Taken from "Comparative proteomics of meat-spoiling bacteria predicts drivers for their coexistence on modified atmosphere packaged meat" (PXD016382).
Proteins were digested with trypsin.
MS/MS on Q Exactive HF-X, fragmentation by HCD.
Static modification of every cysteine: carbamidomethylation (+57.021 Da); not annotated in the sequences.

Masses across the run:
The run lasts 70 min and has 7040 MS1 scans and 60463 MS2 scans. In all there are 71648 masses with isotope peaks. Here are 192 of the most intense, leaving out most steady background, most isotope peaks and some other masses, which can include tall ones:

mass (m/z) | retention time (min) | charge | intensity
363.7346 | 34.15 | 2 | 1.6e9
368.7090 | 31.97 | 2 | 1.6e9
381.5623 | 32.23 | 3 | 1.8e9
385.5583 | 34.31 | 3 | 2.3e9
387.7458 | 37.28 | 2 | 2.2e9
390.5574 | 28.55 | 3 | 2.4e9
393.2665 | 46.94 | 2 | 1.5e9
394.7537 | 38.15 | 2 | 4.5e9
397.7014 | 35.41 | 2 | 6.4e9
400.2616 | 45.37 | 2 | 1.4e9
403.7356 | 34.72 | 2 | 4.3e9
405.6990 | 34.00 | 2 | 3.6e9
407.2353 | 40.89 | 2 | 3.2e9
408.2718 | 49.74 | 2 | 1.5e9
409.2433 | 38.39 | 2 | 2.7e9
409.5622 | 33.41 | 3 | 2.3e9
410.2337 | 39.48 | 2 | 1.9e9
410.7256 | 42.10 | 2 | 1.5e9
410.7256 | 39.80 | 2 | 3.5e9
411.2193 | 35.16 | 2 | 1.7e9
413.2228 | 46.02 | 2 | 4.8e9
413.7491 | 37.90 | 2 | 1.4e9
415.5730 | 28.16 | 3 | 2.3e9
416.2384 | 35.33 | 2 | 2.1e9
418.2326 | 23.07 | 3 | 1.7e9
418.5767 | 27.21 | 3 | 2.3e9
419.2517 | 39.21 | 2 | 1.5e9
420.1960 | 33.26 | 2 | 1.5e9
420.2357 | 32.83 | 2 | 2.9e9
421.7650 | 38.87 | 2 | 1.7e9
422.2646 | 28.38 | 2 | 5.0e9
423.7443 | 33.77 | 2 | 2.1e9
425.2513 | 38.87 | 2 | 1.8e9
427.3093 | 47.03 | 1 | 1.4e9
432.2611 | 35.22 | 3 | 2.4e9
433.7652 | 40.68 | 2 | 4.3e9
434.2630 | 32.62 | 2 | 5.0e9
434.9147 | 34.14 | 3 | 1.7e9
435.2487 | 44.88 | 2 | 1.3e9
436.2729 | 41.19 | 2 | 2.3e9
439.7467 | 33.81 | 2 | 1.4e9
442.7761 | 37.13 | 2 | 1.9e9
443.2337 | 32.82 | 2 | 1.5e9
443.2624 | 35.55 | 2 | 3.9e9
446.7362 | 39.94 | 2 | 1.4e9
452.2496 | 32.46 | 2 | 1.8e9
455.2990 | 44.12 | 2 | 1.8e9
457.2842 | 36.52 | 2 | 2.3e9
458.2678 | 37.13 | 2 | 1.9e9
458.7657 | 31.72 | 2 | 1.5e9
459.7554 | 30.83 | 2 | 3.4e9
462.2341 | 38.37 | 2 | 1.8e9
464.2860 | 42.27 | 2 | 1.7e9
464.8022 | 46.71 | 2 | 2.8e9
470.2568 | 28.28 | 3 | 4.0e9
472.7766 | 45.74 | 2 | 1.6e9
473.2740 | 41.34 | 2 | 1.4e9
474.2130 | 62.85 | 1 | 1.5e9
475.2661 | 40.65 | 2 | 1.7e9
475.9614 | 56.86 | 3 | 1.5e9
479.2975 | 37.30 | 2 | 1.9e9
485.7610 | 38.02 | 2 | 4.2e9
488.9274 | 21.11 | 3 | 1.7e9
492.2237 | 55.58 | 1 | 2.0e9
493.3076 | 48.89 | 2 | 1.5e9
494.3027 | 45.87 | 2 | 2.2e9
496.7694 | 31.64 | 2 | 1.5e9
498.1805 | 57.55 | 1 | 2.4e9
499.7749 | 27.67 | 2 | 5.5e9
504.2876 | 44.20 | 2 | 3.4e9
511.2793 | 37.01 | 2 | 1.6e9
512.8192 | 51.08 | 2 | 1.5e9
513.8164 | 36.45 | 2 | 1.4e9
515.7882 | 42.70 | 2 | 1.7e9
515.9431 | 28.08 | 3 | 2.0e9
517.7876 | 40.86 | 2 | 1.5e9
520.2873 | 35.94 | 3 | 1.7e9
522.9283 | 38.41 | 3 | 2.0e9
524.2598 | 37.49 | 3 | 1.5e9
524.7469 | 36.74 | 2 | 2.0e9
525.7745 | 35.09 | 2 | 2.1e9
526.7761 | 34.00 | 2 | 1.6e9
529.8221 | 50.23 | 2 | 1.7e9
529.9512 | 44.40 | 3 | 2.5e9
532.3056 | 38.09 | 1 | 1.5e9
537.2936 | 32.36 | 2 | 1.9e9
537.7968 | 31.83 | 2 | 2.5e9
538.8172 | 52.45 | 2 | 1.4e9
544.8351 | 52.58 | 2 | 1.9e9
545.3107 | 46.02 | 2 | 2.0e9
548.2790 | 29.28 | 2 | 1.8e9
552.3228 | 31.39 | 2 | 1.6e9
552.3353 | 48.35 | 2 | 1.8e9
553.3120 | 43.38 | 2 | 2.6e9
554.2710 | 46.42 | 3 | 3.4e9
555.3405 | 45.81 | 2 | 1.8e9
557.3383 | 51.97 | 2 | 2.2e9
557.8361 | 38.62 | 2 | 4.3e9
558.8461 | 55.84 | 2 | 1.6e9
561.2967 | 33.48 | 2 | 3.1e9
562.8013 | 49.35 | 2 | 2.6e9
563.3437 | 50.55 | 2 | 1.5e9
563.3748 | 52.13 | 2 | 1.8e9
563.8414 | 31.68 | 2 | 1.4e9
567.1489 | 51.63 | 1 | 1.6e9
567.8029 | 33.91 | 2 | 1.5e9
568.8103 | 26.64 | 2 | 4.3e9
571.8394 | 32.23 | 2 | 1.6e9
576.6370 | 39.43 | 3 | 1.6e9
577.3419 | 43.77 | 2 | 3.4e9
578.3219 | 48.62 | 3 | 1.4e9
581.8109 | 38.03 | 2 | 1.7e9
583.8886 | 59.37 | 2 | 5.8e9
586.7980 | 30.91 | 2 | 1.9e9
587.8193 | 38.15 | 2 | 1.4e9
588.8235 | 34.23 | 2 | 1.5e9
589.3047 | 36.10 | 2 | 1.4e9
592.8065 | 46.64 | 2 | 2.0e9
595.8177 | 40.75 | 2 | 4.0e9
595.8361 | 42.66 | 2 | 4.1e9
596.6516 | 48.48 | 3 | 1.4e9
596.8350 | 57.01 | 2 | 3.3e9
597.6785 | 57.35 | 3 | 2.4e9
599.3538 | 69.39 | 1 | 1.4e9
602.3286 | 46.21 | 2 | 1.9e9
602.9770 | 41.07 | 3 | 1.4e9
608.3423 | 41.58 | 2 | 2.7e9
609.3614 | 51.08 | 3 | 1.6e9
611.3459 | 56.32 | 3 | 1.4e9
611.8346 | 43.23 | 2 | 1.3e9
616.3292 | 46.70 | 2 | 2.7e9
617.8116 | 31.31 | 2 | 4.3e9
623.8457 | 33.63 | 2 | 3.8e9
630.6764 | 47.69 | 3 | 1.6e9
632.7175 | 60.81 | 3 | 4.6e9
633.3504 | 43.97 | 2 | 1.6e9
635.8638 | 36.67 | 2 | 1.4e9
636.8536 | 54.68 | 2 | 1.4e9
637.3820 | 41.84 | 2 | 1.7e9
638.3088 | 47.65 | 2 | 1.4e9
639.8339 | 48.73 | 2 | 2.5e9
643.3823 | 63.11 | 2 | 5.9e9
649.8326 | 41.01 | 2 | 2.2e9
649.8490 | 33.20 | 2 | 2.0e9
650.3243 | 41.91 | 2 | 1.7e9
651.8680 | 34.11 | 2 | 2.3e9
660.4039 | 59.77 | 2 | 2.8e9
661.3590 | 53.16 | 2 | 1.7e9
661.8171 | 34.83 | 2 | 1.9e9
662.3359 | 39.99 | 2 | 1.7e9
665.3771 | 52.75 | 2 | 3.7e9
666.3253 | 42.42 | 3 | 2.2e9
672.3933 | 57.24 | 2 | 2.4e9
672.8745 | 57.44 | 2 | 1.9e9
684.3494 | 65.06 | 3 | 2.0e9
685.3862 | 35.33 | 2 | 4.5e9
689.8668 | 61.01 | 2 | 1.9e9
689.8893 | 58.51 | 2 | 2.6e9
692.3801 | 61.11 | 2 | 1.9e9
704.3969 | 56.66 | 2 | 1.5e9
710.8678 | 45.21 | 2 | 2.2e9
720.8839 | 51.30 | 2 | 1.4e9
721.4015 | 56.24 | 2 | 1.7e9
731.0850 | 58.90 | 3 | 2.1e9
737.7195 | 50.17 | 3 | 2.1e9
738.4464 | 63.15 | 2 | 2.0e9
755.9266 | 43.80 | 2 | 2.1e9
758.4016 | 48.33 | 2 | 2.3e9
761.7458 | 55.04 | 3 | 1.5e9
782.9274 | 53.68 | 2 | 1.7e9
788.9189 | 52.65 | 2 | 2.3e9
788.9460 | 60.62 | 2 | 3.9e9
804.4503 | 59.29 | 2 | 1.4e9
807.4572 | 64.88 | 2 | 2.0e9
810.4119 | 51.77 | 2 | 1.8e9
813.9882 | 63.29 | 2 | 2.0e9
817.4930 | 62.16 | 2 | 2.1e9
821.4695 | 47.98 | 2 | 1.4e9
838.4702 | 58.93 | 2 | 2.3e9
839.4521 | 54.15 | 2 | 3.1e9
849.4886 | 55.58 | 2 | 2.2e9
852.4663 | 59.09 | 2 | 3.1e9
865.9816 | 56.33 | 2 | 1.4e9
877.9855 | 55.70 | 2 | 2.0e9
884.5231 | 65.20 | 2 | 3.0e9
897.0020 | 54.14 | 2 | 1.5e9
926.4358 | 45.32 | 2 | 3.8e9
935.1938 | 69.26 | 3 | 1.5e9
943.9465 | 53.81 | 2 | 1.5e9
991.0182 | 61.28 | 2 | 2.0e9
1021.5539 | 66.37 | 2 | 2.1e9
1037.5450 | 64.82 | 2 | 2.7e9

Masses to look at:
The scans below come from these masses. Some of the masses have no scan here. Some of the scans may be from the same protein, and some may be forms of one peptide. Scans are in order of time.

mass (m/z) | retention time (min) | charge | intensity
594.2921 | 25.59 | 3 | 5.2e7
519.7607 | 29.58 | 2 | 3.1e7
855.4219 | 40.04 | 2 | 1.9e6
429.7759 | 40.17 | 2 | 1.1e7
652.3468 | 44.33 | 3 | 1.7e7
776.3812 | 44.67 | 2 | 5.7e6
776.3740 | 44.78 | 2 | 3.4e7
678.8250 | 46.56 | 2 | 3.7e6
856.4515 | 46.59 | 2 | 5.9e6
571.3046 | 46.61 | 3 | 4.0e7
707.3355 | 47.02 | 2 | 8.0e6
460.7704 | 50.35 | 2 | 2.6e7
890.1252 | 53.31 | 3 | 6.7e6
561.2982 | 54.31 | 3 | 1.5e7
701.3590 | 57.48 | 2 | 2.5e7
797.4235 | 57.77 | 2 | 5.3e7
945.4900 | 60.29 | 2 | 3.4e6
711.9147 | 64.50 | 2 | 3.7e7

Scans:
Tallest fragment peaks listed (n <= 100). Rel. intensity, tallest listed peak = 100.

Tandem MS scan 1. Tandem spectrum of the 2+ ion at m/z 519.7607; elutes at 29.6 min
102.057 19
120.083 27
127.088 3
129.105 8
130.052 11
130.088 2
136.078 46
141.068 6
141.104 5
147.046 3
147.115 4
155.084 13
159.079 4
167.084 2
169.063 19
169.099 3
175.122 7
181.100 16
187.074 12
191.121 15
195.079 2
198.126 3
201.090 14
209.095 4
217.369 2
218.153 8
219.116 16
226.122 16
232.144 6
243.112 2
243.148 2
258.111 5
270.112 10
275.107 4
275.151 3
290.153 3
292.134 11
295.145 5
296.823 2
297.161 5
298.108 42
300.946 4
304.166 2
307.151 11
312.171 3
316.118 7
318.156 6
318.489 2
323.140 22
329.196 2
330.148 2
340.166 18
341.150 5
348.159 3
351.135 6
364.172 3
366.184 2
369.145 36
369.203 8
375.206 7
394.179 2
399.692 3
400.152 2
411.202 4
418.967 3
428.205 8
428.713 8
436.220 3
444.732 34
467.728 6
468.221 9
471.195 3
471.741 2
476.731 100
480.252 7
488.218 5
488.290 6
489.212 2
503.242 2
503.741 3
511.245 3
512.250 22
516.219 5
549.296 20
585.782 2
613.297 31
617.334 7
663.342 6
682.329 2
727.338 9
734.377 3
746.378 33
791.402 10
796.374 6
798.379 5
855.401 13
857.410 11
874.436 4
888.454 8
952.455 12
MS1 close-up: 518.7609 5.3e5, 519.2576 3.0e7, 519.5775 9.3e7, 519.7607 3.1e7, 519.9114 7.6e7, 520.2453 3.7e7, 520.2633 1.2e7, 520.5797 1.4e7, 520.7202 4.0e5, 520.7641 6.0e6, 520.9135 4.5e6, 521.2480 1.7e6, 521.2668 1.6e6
Ion assignments:
| m/z | ion |
|---|---|
| 175.122 | y1 +R |
| 304.166 | y2 +E |
| 375.206 | y3 +A |
| 488.290 | y4 +I |
| 617.334 | y5 +E |
| 746.378 | y6 +E |
| 874.436 | y7 +Q |
| 292.134 | b2 +YQ |
| 857.410 | y7-NH3 |
| 428.713 | y7-H2O++ |
| 275.107 | b2-NH3 |
| 102.057 | E immonium |
| 136.078 | Y immonium |
First choice: YQEEIAER picked at isotope +1, probable
Probable second peptide in the scan: EGEAFAPGANPM(ox)HGR (3+), giving b2 187.074, y2 232.144, b3 316.118, y3 369.203, y5 613.297, y6 727.338, y7 798.379, y8 855.401, y9 952.455

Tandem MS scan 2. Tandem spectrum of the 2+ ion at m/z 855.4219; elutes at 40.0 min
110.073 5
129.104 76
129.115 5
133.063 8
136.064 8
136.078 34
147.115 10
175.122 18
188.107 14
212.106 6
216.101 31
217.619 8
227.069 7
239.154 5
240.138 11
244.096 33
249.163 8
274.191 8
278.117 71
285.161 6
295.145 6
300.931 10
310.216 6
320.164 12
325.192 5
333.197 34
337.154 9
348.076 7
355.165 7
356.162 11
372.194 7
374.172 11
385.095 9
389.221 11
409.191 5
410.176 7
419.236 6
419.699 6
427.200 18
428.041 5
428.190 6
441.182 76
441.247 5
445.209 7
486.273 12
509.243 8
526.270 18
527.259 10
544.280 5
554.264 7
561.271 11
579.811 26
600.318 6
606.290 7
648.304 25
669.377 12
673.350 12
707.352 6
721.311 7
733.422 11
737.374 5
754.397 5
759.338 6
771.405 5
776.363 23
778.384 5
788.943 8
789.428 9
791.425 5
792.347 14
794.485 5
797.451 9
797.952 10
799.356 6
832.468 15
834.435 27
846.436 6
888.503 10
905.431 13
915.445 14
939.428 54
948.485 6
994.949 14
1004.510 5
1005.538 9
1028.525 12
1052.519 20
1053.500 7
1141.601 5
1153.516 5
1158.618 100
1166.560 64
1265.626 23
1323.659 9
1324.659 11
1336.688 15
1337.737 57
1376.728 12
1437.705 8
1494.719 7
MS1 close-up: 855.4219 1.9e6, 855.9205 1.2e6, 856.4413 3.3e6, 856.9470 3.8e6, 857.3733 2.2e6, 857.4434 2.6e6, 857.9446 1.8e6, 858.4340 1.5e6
Ion assignments:
| m/z | ion |
|---|---|
| 175.122 | y1 +R |
| 389.221 | y3 +VD |
| 561.271 | y5 +GD |
| 648.304 | y6 +S |
| 776.363 | y7 +Q |
| 939.428 | y8 +Y |
| 1052.519 | y9 +L |
| 1166.560 | y10 +N |
| 1265.626 | y11 +V |
| 1437.705 | y13 +TA |
| 216.101 | b2 +NT |
| 374.172 | b4 +GT |
| 445.209 | b5 +A |
| 544.280 | b6 +V |
| 771.405 | b8 +NL |
| 372.194 | y3-NH3 |
| 759.338 | y7-NH3 |
| 356.162 | b4-H2O |
| 427.200 | b5-H2O |
| 526.270 | b6-H2O |
| 527.259 | b6-NH3 |
| 188.107 | a2 |
| 285.161 | AVN internal |
| 129.115 | R immonium |
| 136.078 | Y immonium |
First choice: NTGTAVNLYQSGDVDR, confident

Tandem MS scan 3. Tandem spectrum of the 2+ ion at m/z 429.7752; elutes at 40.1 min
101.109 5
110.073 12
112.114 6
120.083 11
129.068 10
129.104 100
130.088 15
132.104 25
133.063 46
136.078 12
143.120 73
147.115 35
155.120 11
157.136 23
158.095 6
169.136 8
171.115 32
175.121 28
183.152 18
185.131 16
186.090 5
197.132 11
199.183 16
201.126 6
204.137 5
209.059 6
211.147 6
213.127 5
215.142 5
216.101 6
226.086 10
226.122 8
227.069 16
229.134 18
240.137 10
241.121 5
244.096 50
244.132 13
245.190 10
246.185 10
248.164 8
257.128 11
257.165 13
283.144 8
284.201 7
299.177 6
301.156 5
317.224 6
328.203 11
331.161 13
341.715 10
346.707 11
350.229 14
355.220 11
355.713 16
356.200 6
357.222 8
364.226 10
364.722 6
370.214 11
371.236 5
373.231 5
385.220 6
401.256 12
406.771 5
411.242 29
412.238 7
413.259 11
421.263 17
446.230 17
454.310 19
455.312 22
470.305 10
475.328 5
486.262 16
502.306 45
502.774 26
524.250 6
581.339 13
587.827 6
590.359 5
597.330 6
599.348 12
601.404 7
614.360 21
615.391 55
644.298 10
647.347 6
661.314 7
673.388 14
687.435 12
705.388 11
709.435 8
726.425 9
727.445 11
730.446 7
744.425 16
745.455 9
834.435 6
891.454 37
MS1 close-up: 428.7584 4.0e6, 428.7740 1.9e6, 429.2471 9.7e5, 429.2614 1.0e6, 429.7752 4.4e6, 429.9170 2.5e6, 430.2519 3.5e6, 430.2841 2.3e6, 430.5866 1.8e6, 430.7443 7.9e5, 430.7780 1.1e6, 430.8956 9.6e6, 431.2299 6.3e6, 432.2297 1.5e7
Ion assignments:
| m/z | ion |
|---|---|
| 132.104 | y1 +I |
| 245.190 | y2 +L |
| 601.404 | y5 +LDK |
| 730.446 | y6 +E |
| 371.236 | b3 +KEL |
| 486.262 | b4 +D |
| 614.360 | b5 +K |
| 727.445 | b6 +L |
| 364.226 | b6++ |
| 470.305 | y4-H2O |
| 240.137 | b2-H2O |
| 241.121 | b2-NH3 |
| 597.330 | b5-NH3 |
| 709.435 | b6-H2O |
| 355.220 | b6-H2O++ |
| 355.713 | b6-NH3++ |
| 101.109 | a1 |
| 421.263 | precursor-NH3++ |
First choice: KELDKLI, likely; or KELDKIL, unlikely
Mass alone cannot separate the I and L versions.
Probable second peptide in the scan: IGILGEDDKVTK (3+), giving y1 147.115, b2 171.115, y2 248.164, b3 284.201, b5 454.310, y4 475.328, y5 590.359, y6 705.388, y7 834.435, y8 891.454

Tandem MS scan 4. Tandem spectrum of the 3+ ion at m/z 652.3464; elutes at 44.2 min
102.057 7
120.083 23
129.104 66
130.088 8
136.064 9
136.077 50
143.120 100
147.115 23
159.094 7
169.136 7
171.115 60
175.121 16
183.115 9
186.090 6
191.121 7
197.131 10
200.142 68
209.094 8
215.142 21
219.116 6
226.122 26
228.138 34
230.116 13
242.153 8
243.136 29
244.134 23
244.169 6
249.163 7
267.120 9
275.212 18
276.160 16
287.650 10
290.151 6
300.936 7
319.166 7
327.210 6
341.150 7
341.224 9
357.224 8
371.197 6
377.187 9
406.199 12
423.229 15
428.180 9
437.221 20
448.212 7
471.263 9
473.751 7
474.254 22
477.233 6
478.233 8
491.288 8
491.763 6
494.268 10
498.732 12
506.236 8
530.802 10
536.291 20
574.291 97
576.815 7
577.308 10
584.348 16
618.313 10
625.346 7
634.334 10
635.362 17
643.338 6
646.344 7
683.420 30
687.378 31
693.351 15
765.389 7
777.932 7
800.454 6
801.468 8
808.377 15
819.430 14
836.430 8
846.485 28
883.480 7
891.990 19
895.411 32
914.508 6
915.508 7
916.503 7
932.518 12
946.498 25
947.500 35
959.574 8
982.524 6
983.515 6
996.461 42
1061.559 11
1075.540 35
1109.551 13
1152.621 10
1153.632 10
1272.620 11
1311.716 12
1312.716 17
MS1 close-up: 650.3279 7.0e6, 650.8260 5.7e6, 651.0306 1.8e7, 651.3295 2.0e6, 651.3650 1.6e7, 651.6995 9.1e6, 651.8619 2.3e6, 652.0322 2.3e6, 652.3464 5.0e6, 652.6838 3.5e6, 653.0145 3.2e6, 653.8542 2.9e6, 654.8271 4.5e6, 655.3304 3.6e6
Ion assignments:
| m/z | ion |
|---|---|
| 147.115 | y1 +K |
| 275.212 | y2 +K |
| 491.288 | y4 +TD |
| 693.351 | y6 +SD |
| 808.377 | y7 +D |
| 895.411 | y8 +S |
| 448.212 | y8++ |
| 996.461 | y9 +T |
| 498.732 | y9++ |
| 1109.551 | y10 +L |
| 1272.620 | y11 +Y |
| 244.134 | b2 +DK |
| 357.224 | b3 +I |
| 471.263 | b4 +N |
| 584.348 | b5 +L |
| 683.420 | b6 +V |
| 846.485 | b7 +Y |
| 959.574 | b8 +L |
| 129.104 | y1-H2O |
| 130.088 | y1-NH3 |
| 474.254 | y4-NH3 |
| 226.122 | b2-H2O |
| 646.344 | precursor-H2O+++ |
| 327.210 | NLV internal |
| 341.224 | INL internal |
| 136.077 | Y immonium |
First choice: DKINLVYLTSDSDTDKK, confident
Probable second peptide in the scan: AVLDNKPVEANILPASGDK (3+), giving b2 171.115, y3 319.166, y4 406.199, y5 477.233, y6 574.291, y7 687.378, y9 914.508

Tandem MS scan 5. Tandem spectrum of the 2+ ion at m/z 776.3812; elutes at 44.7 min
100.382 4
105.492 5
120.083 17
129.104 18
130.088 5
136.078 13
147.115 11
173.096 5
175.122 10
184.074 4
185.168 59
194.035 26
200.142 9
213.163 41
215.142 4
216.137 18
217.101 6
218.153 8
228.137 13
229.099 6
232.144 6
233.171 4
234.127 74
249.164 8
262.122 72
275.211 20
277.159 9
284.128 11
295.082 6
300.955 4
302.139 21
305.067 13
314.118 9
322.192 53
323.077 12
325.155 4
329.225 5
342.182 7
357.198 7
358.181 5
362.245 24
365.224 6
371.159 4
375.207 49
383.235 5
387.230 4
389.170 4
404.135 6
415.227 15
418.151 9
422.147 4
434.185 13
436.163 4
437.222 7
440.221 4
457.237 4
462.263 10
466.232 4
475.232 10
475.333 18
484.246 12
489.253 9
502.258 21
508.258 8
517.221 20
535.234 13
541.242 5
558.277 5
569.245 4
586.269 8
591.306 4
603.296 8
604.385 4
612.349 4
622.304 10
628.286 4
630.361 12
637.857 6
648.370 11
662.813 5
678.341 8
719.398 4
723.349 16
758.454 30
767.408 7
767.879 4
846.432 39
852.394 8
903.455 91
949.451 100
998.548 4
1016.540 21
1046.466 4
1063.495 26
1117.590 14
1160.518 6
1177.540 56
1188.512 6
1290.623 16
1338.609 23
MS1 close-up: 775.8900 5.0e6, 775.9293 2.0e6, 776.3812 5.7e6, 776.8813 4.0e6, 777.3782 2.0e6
Ion assignments:
| m/z | ion |
|---|---|
| 175.122 | y1 +R |
| 322.192 | y2 +F |
| 437.222 | y3 +D |
| 508.258 | y4 +A |
| 622.304 | y5 +N |
| 723.349 | y6 +T |
| 852.394 | y7 +E |
| 949.451 | y8 +P |
| 475.232 | y8++ |
| 1063.495 | y9 +N |
| 1177.540 | y10 +N |
| 1290.623 | y11 +I |
| 262.122 | b2 +NF |
| 375.207 | b3 +I |
| 489.253 | b4 +N |
| 603.296 | b5 +N |
| 1046.466 | y9-NH3 |
| 1160.518 | y10-NH3 |
| 357.198 | b3-H2O |
| 358.181 | b3-NH3 |
| 586.269 | b5-NH3 |
| 234.127 | a2 |
| 342.182 | INN internal |
| 120.083 | F immonium |
First choice: NFINNPETNADFR, probable

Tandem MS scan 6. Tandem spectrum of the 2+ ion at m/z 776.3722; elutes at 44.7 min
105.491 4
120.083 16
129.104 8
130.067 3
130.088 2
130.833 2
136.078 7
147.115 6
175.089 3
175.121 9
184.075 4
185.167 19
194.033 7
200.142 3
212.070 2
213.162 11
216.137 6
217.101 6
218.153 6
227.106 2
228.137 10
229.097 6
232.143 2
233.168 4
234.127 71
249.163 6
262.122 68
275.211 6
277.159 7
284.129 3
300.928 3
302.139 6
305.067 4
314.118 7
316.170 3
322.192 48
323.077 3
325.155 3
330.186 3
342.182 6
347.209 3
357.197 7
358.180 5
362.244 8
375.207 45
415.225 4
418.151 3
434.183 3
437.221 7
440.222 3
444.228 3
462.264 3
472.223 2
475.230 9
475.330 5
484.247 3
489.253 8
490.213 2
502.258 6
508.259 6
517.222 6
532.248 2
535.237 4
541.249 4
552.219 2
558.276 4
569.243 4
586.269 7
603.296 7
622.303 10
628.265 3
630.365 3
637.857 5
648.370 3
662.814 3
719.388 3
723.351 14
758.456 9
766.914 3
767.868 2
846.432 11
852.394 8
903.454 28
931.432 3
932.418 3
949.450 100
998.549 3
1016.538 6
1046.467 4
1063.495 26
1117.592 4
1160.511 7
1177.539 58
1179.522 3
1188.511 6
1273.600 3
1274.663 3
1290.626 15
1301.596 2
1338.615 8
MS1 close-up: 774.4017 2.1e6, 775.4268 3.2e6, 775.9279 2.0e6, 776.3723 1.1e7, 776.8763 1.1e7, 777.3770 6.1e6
Same precursor as scan 5 and at about the same time. Shared peaks include scan 5's y5, y6, y7, y8, y8++, y9, y10 and y11.
Ion assignments:
| m/z | ion |
|---|---|
| 175.121 | y1 +R |
| 322.192 | y2 +F |
| 437.221 | y3 +D |
| 508.259 | y4 +A |
| 622.303 | y5 +N |
| 723.351 | y6 +T |
| 852.394 | y7 +E |
| 949.450 | y8 +P |
| 475.230 | y8++ |
| 1063.495 | y9 +N |
| 532.248 | y9++ |
| 1177.539 | y10 +N |
| 1290.626 | y11 +I |
| 262.122 | b2 +NF |
| 375.207 | b3 +I |
| 489.253 | b4 +N |
| 603.296 | b5 +N |
| 931.432 | y8-H2O |
| 932.418 | y8-NH3 |
| 1046.467 | y9-NH3 |
| 1160.511 | y10-NH3 |
| 1273.600 | y11-NH3 |
| 357.197 | b3-H2O |
| 358.180 | b3-NH3 |
| 472.223 | b4-NH3 |
| 586.269 | b5-NH3 |
| 234.127 | a2 |
| 347.209 | a3 |
| 200.142 | IN-CO internal |
| 227.106 | PE internal |
| 228.137 | IN internal |
| 229.097 | NN internal |
| 342.182 | INN internal |
| 628.265 | PETNAD internal |
| 120.083 | F immonium |
First choice: NFINNPETNADFR, confident

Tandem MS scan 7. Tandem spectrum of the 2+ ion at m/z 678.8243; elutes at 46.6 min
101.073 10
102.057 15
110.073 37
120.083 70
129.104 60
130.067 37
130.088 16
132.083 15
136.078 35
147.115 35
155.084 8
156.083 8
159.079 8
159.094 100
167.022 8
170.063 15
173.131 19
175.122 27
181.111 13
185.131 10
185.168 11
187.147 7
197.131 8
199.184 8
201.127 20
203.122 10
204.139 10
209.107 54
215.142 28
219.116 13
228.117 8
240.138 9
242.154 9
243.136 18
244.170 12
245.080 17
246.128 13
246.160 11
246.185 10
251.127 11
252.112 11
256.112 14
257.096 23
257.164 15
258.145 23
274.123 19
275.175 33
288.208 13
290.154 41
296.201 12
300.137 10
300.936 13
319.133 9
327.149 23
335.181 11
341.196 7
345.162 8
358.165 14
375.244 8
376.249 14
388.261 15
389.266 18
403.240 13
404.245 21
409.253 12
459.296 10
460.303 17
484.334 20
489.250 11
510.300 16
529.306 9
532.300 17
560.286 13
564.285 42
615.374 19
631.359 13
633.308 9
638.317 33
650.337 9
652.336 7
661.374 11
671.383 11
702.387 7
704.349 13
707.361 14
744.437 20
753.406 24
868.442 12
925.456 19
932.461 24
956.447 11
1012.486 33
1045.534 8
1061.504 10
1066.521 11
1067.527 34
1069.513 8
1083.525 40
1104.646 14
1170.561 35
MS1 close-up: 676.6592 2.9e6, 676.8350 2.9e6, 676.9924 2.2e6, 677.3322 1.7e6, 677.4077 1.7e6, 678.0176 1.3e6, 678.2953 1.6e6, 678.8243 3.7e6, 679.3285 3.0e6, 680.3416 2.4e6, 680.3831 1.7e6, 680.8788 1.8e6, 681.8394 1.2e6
Ion assignments:
| m/z | ion |
|---|---|
| 147.115 | y1 +K |
| 246.185 | y2 +V |
| 409.253 | y3 +Y |
| 510.300 | y4 +T |
| 753.406 | y6 +GW |
| 925.456 | y8 +GD |
| 1012.486 | y9 +S |
| 1083.525 | y10 +A |
| 1170.561 | y11 +S |
| 274.123 | b2 +WS |
| 345.162 | b3 +A |
| 129.104 | y1-H2O |
| 130.088 | y1-NH3 |
| 256.112 | b2-H2O |
| 327.149 | b3-H2O |
| 246.128 | a2 |
| 136.078 | Y immonium |
| 159.094 | W immonium |
First choice: WSASGDGWTYVK, confident

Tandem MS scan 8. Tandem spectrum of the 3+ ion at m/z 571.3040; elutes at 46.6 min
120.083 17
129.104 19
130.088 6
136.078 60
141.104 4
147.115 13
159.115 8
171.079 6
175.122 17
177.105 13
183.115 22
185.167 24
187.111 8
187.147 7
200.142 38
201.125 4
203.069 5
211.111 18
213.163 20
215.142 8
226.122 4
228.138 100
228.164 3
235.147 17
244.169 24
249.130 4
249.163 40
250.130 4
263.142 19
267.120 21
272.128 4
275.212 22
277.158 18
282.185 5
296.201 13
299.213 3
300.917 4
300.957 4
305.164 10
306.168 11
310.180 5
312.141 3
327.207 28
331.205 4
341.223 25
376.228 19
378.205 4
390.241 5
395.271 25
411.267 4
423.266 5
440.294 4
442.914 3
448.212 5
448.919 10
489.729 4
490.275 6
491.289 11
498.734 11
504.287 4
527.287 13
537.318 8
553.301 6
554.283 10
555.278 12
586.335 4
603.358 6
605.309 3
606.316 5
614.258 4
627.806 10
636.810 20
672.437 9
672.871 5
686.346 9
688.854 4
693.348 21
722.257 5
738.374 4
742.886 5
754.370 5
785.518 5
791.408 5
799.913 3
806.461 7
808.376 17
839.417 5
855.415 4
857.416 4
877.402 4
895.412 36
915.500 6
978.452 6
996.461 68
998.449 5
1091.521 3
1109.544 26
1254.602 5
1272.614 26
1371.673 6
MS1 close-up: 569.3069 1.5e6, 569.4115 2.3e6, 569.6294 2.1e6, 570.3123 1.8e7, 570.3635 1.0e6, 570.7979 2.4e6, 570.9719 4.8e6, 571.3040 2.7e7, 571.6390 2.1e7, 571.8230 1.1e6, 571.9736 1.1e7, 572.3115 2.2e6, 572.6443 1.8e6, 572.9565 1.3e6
Relative to scan 4, the neutral mass is about 243.13 Da lighter. The peaks in common include scan 4's y6, y7, y8, y8++, y9, y9++, y10 and y11. Shifted by that mass: that scan's b4 to 228.138 (b2 here), b5 to 341.223 (b3 here), b6 to 440.294 (b4 here), b7 to 603.358 (b5 here).
Ion assignments:
| m/z | ion |
|---|---|
| 147.115 | y1 +K |
| 275.212 | y2 +K |
| 390.241 | y3 +D |
| 491.289 | y4 +T |
| 606.316 | y5 +D |
| 693.348 | y6 +S |
| 808.376 | y7 +D |
| 895.412 | y8 +S |
| 448.212 | y8++ |
| 996.461 | y9 +T |
| 498.734 | y9++ |
| 1109.544 | y10 +L |
| 555.278 | y10++ |
| 1272.614 | y11 +Y |
| 636.810 | y11++ |
| 1371.673 | y12 +V |
| 686.346 | y12++ |
| 742.886 | y13++ +L |
| 799.913 | y14++ +N |
| 228.138 | b2 +IN |
| 341.223 | b3 +L |
| 440.294 | b4 +V |
| 603.358 | b5 +Y |
| 129.104 | y1-H2O |
| 130.088 | y1-NH3 |
| 187.111 | y3-NH3++ |
| 877.402 | y8-H2O |
| 978.452 | y9-H2O |
| 489.729 | y9-H2O++ |
| 1254.602 | y11-H2O |
| 627.806 | y11-H2O++ |
| 211.111 | b2-NH3 |
| 423.266 | b4-NH3 |
| 586.335 | b5-NH3 |
| 200.142 | a2 |
| 185.167 | LV-CO internal |
| 187.147 | LT-CO internal |
| 203.069 | SD internal |
| 213.163 | LV internal |
| 215.142 | LT internal |
| 235.147 | VY-CO internal |
| 249.163 | YL-CO internal |
| 263.142 | VY internal |
| 277.158 | YL internal |
| 327.207 | NLV internal |
| 376.228 | LVY internal |
| 378.205 | YLT internal |
| 490.275 | NLVY internal |
| 136.078 | Y immonium |
First choice: INLVYLTSDSDTDKK, confident

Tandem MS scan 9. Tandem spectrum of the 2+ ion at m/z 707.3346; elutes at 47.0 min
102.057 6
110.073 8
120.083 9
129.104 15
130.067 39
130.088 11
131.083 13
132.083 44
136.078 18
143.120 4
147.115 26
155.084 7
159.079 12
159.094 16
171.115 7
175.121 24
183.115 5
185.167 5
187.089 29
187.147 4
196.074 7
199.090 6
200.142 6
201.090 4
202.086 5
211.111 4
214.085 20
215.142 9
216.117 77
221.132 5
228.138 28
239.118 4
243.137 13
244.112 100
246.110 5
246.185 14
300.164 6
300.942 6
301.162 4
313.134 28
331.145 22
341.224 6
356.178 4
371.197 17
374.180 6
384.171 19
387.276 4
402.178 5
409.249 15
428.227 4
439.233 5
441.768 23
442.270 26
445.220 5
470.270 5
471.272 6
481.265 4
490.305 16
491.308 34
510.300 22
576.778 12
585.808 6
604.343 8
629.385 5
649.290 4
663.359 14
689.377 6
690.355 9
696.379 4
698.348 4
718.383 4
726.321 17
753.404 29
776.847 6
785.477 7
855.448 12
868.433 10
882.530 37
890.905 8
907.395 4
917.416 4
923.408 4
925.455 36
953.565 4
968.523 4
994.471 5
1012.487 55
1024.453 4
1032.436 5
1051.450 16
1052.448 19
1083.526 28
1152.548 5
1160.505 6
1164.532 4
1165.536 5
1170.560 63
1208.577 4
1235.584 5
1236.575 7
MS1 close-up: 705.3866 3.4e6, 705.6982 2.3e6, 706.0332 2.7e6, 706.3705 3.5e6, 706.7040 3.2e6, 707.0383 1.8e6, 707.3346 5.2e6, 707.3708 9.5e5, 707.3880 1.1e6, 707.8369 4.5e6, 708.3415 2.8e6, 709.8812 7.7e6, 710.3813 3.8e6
Relative to scan 7, this peptide measures about 57.02 Da heavier. The peaks in common include that scan's y2, y3, y4, y6, y8, y9, y10 and y11. Moved by the same mass: scan 7's b2 to 331.145 (b3 here).
Ion assignments:
| m/z | ion |
|---|---|
| 147.115 | y1 +K |
| 246.185 | y2 +V |
| 409.249 | y3 +Y |
| 510.300 | y4 +T |
| 696.379 | y5 +W |
| 753.404 | y6 +G |
| 868.433 | y7 +D |
| 925.455 | y8 +G |
| 1012.487 | y9 +S |
| 1083.526 | y10 +A |
| 1170.560 | y11 +S |
| 244.112 | b2 +GW |
| 331.145 | b3 +S |
| 129.104 | y1-H2O |
| 130.088 | y1-NH3 |
| 994.471 | y9-H2O |
| 1152.548 | y11-H2O |
| 576.778 | y11-H2O++ |
| 313.134 | b3-H2O |
| 384.171 | b4-H2O |
| 216.117 | a2 |
| 131.083 | SA-CO internal |
| 159.079 | SA internal |
| 246.110 | SAS internal |
| 136.078 | Y immonium |
| 159.094 | W immonium |
First choice: GWSASGDGWTYVK, confident
Probable second peptide in the scan: INILDTPGHQDFSEDTYR (3+), giving y1 175.121, b2 228.138, b3 341.224, y3 439.233, y7 917.416, y8 1032.436, y9 1160.505

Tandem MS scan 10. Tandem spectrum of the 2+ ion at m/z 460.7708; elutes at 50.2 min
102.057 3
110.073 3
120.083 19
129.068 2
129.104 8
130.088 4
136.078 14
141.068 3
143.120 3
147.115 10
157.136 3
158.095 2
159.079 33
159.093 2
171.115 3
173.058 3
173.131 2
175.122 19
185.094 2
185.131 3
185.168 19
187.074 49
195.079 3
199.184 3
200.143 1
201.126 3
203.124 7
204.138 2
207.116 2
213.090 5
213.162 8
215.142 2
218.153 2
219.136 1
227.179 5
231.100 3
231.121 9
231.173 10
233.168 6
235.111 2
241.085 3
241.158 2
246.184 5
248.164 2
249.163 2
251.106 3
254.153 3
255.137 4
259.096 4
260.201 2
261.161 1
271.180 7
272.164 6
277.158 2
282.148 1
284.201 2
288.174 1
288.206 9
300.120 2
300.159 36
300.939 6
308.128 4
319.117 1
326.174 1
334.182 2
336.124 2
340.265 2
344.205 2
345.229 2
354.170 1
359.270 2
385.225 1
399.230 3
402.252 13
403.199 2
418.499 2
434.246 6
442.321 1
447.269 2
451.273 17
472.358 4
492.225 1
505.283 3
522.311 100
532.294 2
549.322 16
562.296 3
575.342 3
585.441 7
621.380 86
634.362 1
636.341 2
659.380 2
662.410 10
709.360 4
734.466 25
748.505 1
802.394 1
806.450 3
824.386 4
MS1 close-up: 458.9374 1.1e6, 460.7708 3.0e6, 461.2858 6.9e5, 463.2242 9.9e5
Ion assignments:
| m/z | ion |
|---|---|
| 175.122 | y1 +R |
| 288.206 | y2 +L |
| 451.273 | y3 +Y |
| 522.311 | y4 +A |
| 621.380 | y5 +V |
| 734.466 | y6 +L |
| 187.074 | b2 +DA |
| 300.159 | b3 +L |
| 399.230 | b4 +V |
| 158.095 | y1-NH3 |
| 271.180 | y2-NH3 |
| 434.246 | y3-NH3 |
| 505.283 | y4-NH3 |
| 282.148 | b3-H2O |
| 159.079 | a2 |
| 272.164 | a3 |
| 143.120 | VA-CO internal |
| 157.136 | AL-CO internal |
| 171.115 | VA internal |
| 185.131 | AL internal |
| 185.168 | LV-CO internal |
| 207.116 | AY-CO internal |
| 213.162 | LV internal |
| 235.111 | AY internal |
| 249.163 | YL-CO internal |
| 277.158 | YL internal |
| 284.201 | ALV internal |
| 334.182 | VAY internal |
| 447.269 | LVAY internal |
| 136.078 | Y immonium |
First choice: DALVAYLR, confident

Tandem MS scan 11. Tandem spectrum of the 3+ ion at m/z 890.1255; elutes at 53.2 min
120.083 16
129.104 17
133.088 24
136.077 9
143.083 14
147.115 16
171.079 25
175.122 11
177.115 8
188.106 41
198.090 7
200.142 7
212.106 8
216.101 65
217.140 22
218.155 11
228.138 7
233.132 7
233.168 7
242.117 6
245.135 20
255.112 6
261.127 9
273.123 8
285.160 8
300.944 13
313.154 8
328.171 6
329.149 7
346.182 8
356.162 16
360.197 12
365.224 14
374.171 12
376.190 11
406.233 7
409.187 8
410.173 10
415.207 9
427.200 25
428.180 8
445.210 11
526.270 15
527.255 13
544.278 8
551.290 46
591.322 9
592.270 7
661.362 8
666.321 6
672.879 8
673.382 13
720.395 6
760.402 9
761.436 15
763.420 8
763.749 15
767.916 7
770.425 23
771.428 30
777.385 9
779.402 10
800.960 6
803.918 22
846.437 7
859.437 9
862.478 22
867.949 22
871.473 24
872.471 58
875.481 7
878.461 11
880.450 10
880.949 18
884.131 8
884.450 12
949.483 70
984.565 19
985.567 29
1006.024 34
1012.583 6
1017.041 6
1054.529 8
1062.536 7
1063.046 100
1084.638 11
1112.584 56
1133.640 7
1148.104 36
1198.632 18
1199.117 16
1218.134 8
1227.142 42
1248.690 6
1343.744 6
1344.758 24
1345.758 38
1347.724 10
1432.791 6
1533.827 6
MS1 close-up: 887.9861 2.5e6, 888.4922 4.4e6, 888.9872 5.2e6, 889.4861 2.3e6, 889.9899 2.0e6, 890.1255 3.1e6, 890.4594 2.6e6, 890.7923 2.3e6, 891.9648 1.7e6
Relative to scan 2, this peptide measures about 958.53 Da heavier. The peaks in common include that scan's b2, b4, b5 and b6. Shifted by that mass: that scan's y1 to 1133.640 (y10 here).
Ion assignments:
| m/z | ion |
|---|---|
| 147.115 | y1 +K |
| 218.155 | y2 +A |
| 365.224 | y3 +F |
| 551.290 | y5 +GE |
| 666.321 | y6 +D |
| 779.402 | y7 +L |
| 1133.640 | y10 +RVV |
| 760.402 | y14++ |
| 803.918 | y15++ +S |
| 867.949 | y16++ +Q |
| 949.483 | y17++ +Y |
| 1006.024 | y18++ +L |
| 1063.046 | y19++ +N |
| 1112.584 | y20++ +V |
| 1148.104 | y21++ +A |
| 1198.632 | y22++ +T |
| 1227.142 | y23++ +G |
| 216.101 | b2 +NT |
| 273.123 | b3 +G |
| 374.171 | b4 +T |
| 445.210 | b5 +A |
| 544.278 | b6 +V |
| 1062.536 | b10 |
| 129.104 | y1-H2O |
| 200.142 | y2-H2O |
| 859.437 | y16-NH3++ |
| 1054.529 | y19-NH3++ |
| 1218.134 | y23-H2O++ |
| 198.090 | b2-H2O |
| 255.112 | b3-H2O |
| 356.162 | b4-H2O |
| 427.200 | b5-H2O |
| 428.180 | b5-NH3 |
| 526.270 | b6-H2O |
| 527.255 | b6-NH3 |
| 188.106 | a2 |
| 884.450 | precursor-NH3+++ |
| 228.138 | NL internal |
| 285.160 | AVN internal |
| 120.083 | F immonium |
| 136.077 | Y immonium |
First choice: NTGTAVNLYQSGDVDRVVLDGEFAK, confident

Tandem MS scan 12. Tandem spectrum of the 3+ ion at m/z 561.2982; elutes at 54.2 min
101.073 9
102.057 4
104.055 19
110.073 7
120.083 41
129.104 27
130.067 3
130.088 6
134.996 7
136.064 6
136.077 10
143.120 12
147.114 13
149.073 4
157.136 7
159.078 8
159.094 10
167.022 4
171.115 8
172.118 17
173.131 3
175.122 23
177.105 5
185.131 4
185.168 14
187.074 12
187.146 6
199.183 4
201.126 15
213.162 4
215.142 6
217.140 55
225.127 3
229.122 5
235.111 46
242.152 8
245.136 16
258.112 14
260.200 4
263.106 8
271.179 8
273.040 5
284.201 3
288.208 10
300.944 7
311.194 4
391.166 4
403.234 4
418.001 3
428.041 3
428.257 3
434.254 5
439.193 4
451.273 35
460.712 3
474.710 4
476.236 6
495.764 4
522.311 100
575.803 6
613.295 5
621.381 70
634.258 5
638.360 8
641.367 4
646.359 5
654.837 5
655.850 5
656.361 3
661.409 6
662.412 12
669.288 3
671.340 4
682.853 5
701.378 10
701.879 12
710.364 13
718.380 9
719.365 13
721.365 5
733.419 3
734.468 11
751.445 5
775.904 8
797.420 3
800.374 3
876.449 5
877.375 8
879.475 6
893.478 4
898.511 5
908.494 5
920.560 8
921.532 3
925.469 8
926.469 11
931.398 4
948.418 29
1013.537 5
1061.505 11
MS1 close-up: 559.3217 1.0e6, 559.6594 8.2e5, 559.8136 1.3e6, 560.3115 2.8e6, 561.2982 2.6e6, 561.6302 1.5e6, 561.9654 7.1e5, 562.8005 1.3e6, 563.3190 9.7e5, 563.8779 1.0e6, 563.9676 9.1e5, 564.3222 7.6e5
Relative to scan 10, the neutral mass is about 761.35 Da heavier. Shared peaks include scan 10's y1, y2, y3, y4, y5 and y6. Shifted by that mass: that scan's b2 to 948.418 (b8 here), b3 to 1061.505 (b9 here).
Ion assignments:
| m/z | ion |
|---|---|
| 175.122 | y1 +R |
| 288.208 | y2 +L |
| 451.273 | y3 +Y |
| 522.311 | y4 +A |
| 621.381 | y5 +V |
| 311.194 | y5++ |
| 734.468 | y6 +L |
| 646.359 | y11++ |
| 263.106 | b2 +DF |
| 391.166 | b3 +Q |
| 634.258 | b5 +NE |
| 877.375 | b7 +KD |
| 439.193 | b7++ |
| 948.418 | b8 +A |
| 474.710 | b8++ |
| 1061.505 | b9 +L |
| 271.179 | y2-NH3 |
| 701.879 | y12-NH3++ |
| 931.398 | b8-NH3 |
| 235.111 | a2 |
| 143.120 | VA-CO internal |
| 157.136 | AL-CO internal |
| 159.078 | DA-CO internal |
| 171.115 | VA internal |
| 185.131 | AL internal |
| 185.168 | LV-CO internal |
| 187.074 | DA internal |
| 213.162 | LV internal |
| 284.201 | ALV internal |
| 428.257 | KDAL internal |
| 101.073 | Q immonium |
| 102.057 | E immonium |
| 120.083 | F immonium |
| 136.077 | Y immonium |
First choice: DFQNEKDALVAYLR, confident

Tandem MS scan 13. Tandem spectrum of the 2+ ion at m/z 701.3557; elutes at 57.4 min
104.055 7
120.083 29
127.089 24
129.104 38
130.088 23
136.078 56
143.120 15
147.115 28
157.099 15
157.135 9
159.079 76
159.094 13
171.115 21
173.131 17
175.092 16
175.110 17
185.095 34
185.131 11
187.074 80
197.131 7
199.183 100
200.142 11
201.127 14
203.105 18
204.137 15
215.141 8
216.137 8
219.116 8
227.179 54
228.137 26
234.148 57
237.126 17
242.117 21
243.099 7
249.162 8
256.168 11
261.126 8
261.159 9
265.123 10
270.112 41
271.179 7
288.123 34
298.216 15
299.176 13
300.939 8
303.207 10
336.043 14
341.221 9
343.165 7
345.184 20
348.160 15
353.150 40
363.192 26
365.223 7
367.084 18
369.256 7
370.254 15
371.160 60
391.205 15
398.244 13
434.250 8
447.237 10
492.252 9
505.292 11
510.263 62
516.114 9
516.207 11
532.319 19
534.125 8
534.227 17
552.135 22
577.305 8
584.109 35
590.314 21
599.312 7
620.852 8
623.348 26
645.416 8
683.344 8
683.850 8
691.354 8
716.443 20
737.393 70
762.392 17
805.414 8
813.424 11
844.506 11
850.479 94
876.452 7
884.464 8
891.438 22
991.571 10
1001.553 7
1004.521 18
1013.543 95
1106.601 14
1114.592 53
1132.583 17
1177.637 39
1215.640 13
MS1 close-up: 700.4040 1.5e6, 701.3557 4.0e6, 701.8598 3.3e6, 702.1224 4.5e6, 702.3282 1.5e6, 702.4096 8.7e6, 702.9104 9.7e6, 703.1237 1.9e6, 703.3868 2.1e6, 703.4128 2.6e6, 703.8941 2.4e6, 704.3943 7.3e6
Ion assignments:
| m/z | ion |
|---|---|
| 147.115 | y1 +K |
| 234.148 | y2 +S |
| 363.192 | y3 +E |
| 510.263 | y4 +F |
| 623.348 | y5 +I |
| 737.393 | y6 +N |
| 850.479 | y7 +L |
| 1013.543 | y8 +Y |
| 1114.592 | y9 +T |
| 1215.640 | y10 +T |
| 187.074 | b2 +DA |
| 288.123 | b3 +T |
| 129.104 | y1-H2O |
| 130.088 | y1-NH3 |
| 216.137 | y2-H2O |
| 345.184 | y3-H2O |
| 492.252 | y4-H2O |
| 270.112 | b3-H2O |
| 371.160 | b4-H2O |
| 534.227 | b5-H2O |
| 159.079 | a2 |
| 175.110 | TT-CO internal |
| 185.095 | TT-H2O internal |
| 200.142 | LN-CO internal |
| 203.105 | TT internal |
| 228.137 | LN internal |
| 237.126 | TY-CO internal |
| 265.123 | TY internal |
| 341.221 | LNI internal |
| 391.205 | YLN internal |
| 120.083 | F immonium |
| 136.078 | Y immonium |
First choice: DATTYLNIFESK, probable

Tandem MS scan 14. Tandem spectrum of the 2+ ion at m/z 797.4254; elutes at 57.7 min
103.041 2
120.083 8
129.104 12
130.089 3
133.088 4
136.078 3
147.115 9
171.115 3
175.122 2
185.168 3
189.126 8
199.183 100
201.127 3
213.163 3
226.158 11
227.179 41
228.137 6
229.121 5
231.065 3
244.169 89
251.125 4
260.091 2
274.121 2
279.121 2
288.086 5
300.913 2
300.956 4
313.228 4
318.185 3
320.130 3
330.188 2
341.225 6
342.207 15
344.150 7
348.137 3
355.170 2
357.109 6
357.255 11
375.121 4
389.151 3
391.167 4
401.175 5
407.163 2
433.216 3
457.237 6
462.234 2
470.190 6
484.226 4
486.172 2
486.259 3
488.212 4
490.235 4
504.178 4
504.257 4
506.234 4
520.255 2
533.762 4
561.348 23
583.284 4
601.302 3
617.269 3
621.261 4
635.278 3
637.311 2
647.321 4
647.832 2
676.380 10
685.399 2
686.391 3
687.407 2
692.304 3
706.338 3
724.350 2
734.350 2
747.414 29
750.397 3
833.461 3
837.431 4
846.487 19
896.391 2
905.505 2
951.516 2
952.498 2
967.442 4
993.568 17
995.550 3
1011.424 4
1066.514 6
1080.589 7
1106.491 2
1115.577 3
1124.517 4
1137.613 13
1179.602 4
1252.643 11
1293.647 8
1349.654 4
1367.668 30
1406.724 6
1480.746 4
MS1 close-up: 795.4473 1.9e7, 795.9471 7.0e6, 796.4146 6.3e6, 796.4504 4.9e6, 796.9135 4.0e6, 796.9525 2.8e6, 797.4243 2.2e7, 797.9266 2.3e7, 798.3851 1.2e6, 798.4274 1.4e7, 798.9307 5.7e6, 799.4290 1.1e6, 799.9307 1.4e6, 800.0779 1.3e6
Ion assignments:
| m/z | ion |
|---|---|
| 147.115 | y1 +K |
| 244.169 | y2 +P |
| 357.255 | y3 +I |
| 561.348 | y5 +GF |
| 676.380 | y6 +D |
| 747.414 | y7 +A |
| 846.487 | y8 +V |
| 1080.589 | y10 +SF |
| 1137.613 | y11 +G |
| 1252.643 | y12 +D |
| 1367.668 | y13 +D |
| 1480.746 | y14 +L |
| 227.179 | b2 +IL |
| 342.207 | b3 +D |
| 457.237 | b4 +D |
| 129.104 | y1-H2O |
| 130.089 | y1-NH3 |
| 226.158 | y2-H2O |
| 1349.654 | y13-H2O |
| 583.284 | b6-H2O |
| 199.183 | a2 |
| 171.115 | VA internal |
| 201.127 | LD-CO internal |
| 229.121 | LD internal |
| 231.065 | DD internal |
| 260.091 | DGS internal |
| 288.086 | DDG internal |
| 318.185 | FVA internal |
| 320.130 | DGF internal |
| 344.150 | LDD internal |
| 375.121 | DDGS internal |
| 391.167 | ADGF internal |
| 401.175 | LDDG internal |
| 407.163 | DGSF internal |
| 433.216 | FVAD internal |
| 120.083 | F immonium |
First choice: ILDDGSFVADGFIPK, confident

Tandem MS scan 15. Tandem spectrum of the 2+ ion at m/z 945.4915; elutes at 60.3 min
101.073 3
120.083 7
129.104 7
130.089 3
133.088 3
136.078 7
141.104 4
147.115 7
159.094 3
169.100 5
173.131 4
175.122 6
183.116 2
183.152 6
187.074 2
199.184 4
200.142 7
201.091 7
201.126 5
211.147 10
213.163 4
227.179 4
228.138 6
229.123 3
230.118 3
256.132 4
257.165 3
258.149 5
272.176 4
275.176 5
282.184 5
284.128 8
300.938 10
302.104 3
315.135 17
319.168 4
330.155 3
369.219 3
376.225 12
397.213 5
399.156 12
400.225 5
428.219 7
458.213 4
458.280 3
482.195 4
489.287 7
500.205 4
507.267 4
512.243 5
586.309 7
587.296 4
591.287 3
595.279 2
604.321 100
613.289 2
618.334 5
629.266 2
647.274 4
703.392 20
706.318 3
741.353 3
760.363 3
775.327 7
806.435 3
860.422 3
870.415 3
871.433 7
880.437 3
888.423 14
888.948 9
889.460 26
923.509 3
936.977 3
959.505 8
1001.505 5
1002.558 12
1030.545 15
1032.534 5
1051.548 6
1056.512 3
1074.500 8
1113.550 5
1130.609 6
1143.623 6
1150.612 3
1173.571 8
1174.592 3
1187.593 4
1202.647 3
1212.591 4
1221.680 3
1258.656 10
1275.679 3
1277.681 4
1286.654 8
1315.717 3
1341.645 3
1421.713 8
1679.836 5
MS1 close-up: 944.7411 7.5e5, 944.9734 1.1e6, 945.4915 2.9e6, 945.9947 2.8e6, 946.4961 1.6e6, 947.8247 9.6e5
Ion assignments:
| m/z | ion |
|---|---|
| 147.115 | y1 +K |
| 275.176 | y2 +Q |
| 376.225 | y3 +T |
| 507.267 | y4 +M |
| 604.321 | y5 +P |
| 703.392 | y6 +V |
| 1002.558 | y8 +LW |
| 1130.609 | y9 +Q |
| 1277.681 | y10 +F |
| 1679.836 | y14 |
| 888.948 | y15++ +P |
| 211.147 | b2 +IP |
| 282.184 | b3 +A |
| 397.213 | b4 +D |
| 512.243 | b5 +D |
| 613.289 | b6 +T |
| 760.363 | b7 +F |
| 888.423 | b8 +Q |
| 1001.505 | b9 +L |
| 1187.593 | b10 +W |
| 1286.654 | b11 +V |
| 129.104 | y1-H2O |
| 130.089 | y1-NH3 |
| 257.165 | y2-H2O |
| 258.149 | y2-NH3 |
| 586.309 | y5-H2O |
| 587.296 | y5-NH3 |
| 880.437 | y15-NH3++ |
| 595.279 | b6-H2O |
| 870.415 | b8-H2O |
| 183.152 | a2 |
| 369.219 | a4 |
| 860.422 | a8 |
| 936.977 | precursor-NH3++ |
| 141.104 | PA-CO internal |
| 169.100 | PA internal |
| 187.074 | AD internal |
| 230.118 | TQ internal |
| 284.128 | PAD internal |
| 302.104 | ADD internal |
| 330.155 | PMT internal |
| 399.156 | PADD internal |
| 458.213 | PMTQ internal |
| 500.205 | PADDT internal |
| 647.274 | PADDTF internal |
| 101.073 | Q immonium |
| 120.083 | F immonium |
| 159.094 | W immonium |
First choice: IPADDTFQLWVPMTQK, confident

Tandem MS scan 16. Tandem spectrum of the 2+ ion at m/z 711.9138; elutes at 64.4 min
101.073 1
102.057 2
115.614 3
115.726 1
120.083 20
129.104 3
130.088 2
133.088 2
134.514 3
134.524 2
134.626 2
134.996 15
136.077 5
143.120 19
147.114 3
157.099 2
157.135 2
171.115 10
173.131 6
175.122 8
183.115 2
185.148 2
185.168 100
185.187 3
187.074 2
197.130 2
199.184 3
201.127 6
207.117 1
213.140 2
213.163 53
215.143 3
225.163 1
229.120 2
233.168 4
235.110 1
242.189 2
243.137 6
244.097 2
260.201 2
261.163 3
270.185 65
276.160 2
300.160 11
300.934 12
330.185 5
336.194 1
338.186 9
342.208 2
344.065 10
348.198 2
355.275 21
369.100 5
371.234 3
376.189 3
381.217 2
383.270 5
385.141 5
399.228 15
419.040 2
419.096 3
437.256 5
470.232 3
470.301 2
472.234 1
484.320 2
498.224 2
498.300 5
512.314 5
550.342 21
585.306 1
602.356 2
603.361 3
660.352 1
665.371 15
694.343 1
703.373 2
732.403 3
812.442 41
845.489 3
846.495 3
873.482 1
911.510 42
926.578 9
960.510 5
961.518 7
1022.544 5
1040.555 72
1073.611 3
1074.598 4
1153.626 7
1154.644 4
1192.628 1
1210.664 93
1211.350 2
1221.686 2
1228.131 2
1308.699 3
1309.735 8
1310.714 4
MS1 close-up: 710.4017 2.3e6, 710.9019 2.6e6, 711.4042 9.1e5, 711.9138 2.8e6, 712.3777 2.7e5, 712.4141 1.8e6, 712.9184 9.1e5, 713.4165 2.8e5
Ion assignments:
| m/z | ion |
|---|---|
| 175.122 | y1 +R |
| 338.186 | y2 +Y |
| 437.256 | y3 +V |
| 550.342 | y4 +L |
| 665.371 | y5 +D |
| 812.442 | y6 +F |
| 911.510 | y7 +V |
| 1040.555 | y8 +E |
| 1210.664 | y10 +GI |
| 1309.735 | y11 +V |
| 213.163 | b2 +IV |
| 270.185 | b3 +G |
| 383.270 | b4 +I |
| 512.314 | b5 +E |
| 873.482 | b8 +VFD |
| 1022.544 | y8-H2O |
| 185.168 | a2 |
| 242.189 | a3 |
| 355.275 | a4 |
| 484.320 | a5 |
| 845.489 | a8 |
| 129.104 | VG-CO internal |
| 143.120 | GI-CO internal |
| 157.099 | VG internal |
| 171.115 | GI internal |
| 201.127 | EV-CO internal |
| 215.143 | IE-CO internal |
| 229.120 | EV internal |
| 243.137 | IE internal |
| 300.160 | GIE internal |
| 342.208 | IEV internal |
| 376.189 | EVF internal |
| 399.228 | VGIE internal |
| 102.057 | E immonium |
| 120.083 | F immonium |
| 136.077 | Y immonium |
| 846.495 | a8 iso1 |
First choice: IVGIEVFDLVYR, confident

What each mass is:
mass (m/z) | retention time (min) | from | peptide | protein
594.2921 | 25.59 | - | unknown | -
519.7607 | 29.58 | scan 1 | YQEEIAER picked at isotope +1 | pyrK
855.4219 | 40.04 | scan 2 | NTGTAVNLYQSGDVDR | Peptide ABC transporter substrate-binding protein (A0A1D2LUF9)
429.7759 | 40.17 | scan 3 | KELDKLI (I or L uncertain) | DUF2283 domain-containing protein (A0A1D2KW57)
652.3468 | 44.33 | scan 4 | DKINLVYLTSDSDTDKK | Peptide ABC transporter substrate-binding protein (A0A1D2LUF9)
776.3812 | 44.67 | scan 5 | NFINNPETNADFR | Peptide ABC transporter substrate-binding protein (A0A1D2LUF9)
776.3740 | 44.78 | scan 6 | NFINNPETNADFR | Peptide ABC transporter substrate-binding protein (A0A1D2LUF9)
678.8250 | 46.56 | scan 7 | WSASGDGWTYVK | Peptide ABC transporter substrate-binding protein (A0A1D2LUF9)
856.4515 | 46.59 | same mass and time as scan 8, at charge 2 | INLVYLTSDSDTDKK | Peptide ABC transporter substrate-binding protein (A0A1D2LUF9)
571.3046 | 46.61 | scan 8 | INLVYLTSDSDTDKK | Peptide ABC transporter substrate-binding protein (A0A1D2LUF9)
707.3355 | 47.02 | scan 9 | GWSASGDGWTYVK | Peptide ABC transporter substrate-binding protein (A0A1D2LUF9)
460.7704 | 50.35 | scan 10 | DALVAYLR | Peptide ABC transporter substrate-binding protein (A0A1D2LUF9)
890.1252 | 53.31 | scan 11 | NTGTAVNLYQSGDVDRVVLDGEFAK | Peptide ABC transporter substrate-binding protein (A0A1D2LUF9)
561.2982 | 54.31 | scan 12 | DFQNEKDALVAYLR | Peptide ABC transporter substrate-binding protein (A0A1D2LUF9)
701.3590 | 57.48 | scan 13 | DATTYLNIFESK | Peptide ABC transporter substrate-binding protein (A0A1D2LUF9)
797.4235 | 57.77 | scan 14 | ILDDGSFVADGFIPK | Peptide ABC transporter substrate-binding protein (A0A1D2LUF9)
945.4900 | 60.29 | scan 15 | IPADDTFQLWVPMTQK | Putative 4-oxalocrotonate tautomerase, isomerase activity (A0A2X0QDZ6)
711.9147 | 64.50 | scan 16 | IVGIEVFDLVYR | DUF2283 domain-containing protein (A0A1D2KW57)

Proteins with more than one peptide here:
- Scans 2, 4, 5, 6, 7, 8, 9, 10, 11, 12, 13 and 14: 11 peptides of Peptide ABC transporter substrate-binding protein (CNY62_02685, A0A1D2LUF9). These scans cover residues 223-235, 257-281, 288-301, 332-359, 387-403 and 453-464 of its 549 residues.
- Scans 3 and 16: 2 peptides of DUF2283 domain-containing protein (BTBSAS_180045, A0A1D2KW57). These scans cover residues 50-61 and 123-129 of its 129 residues.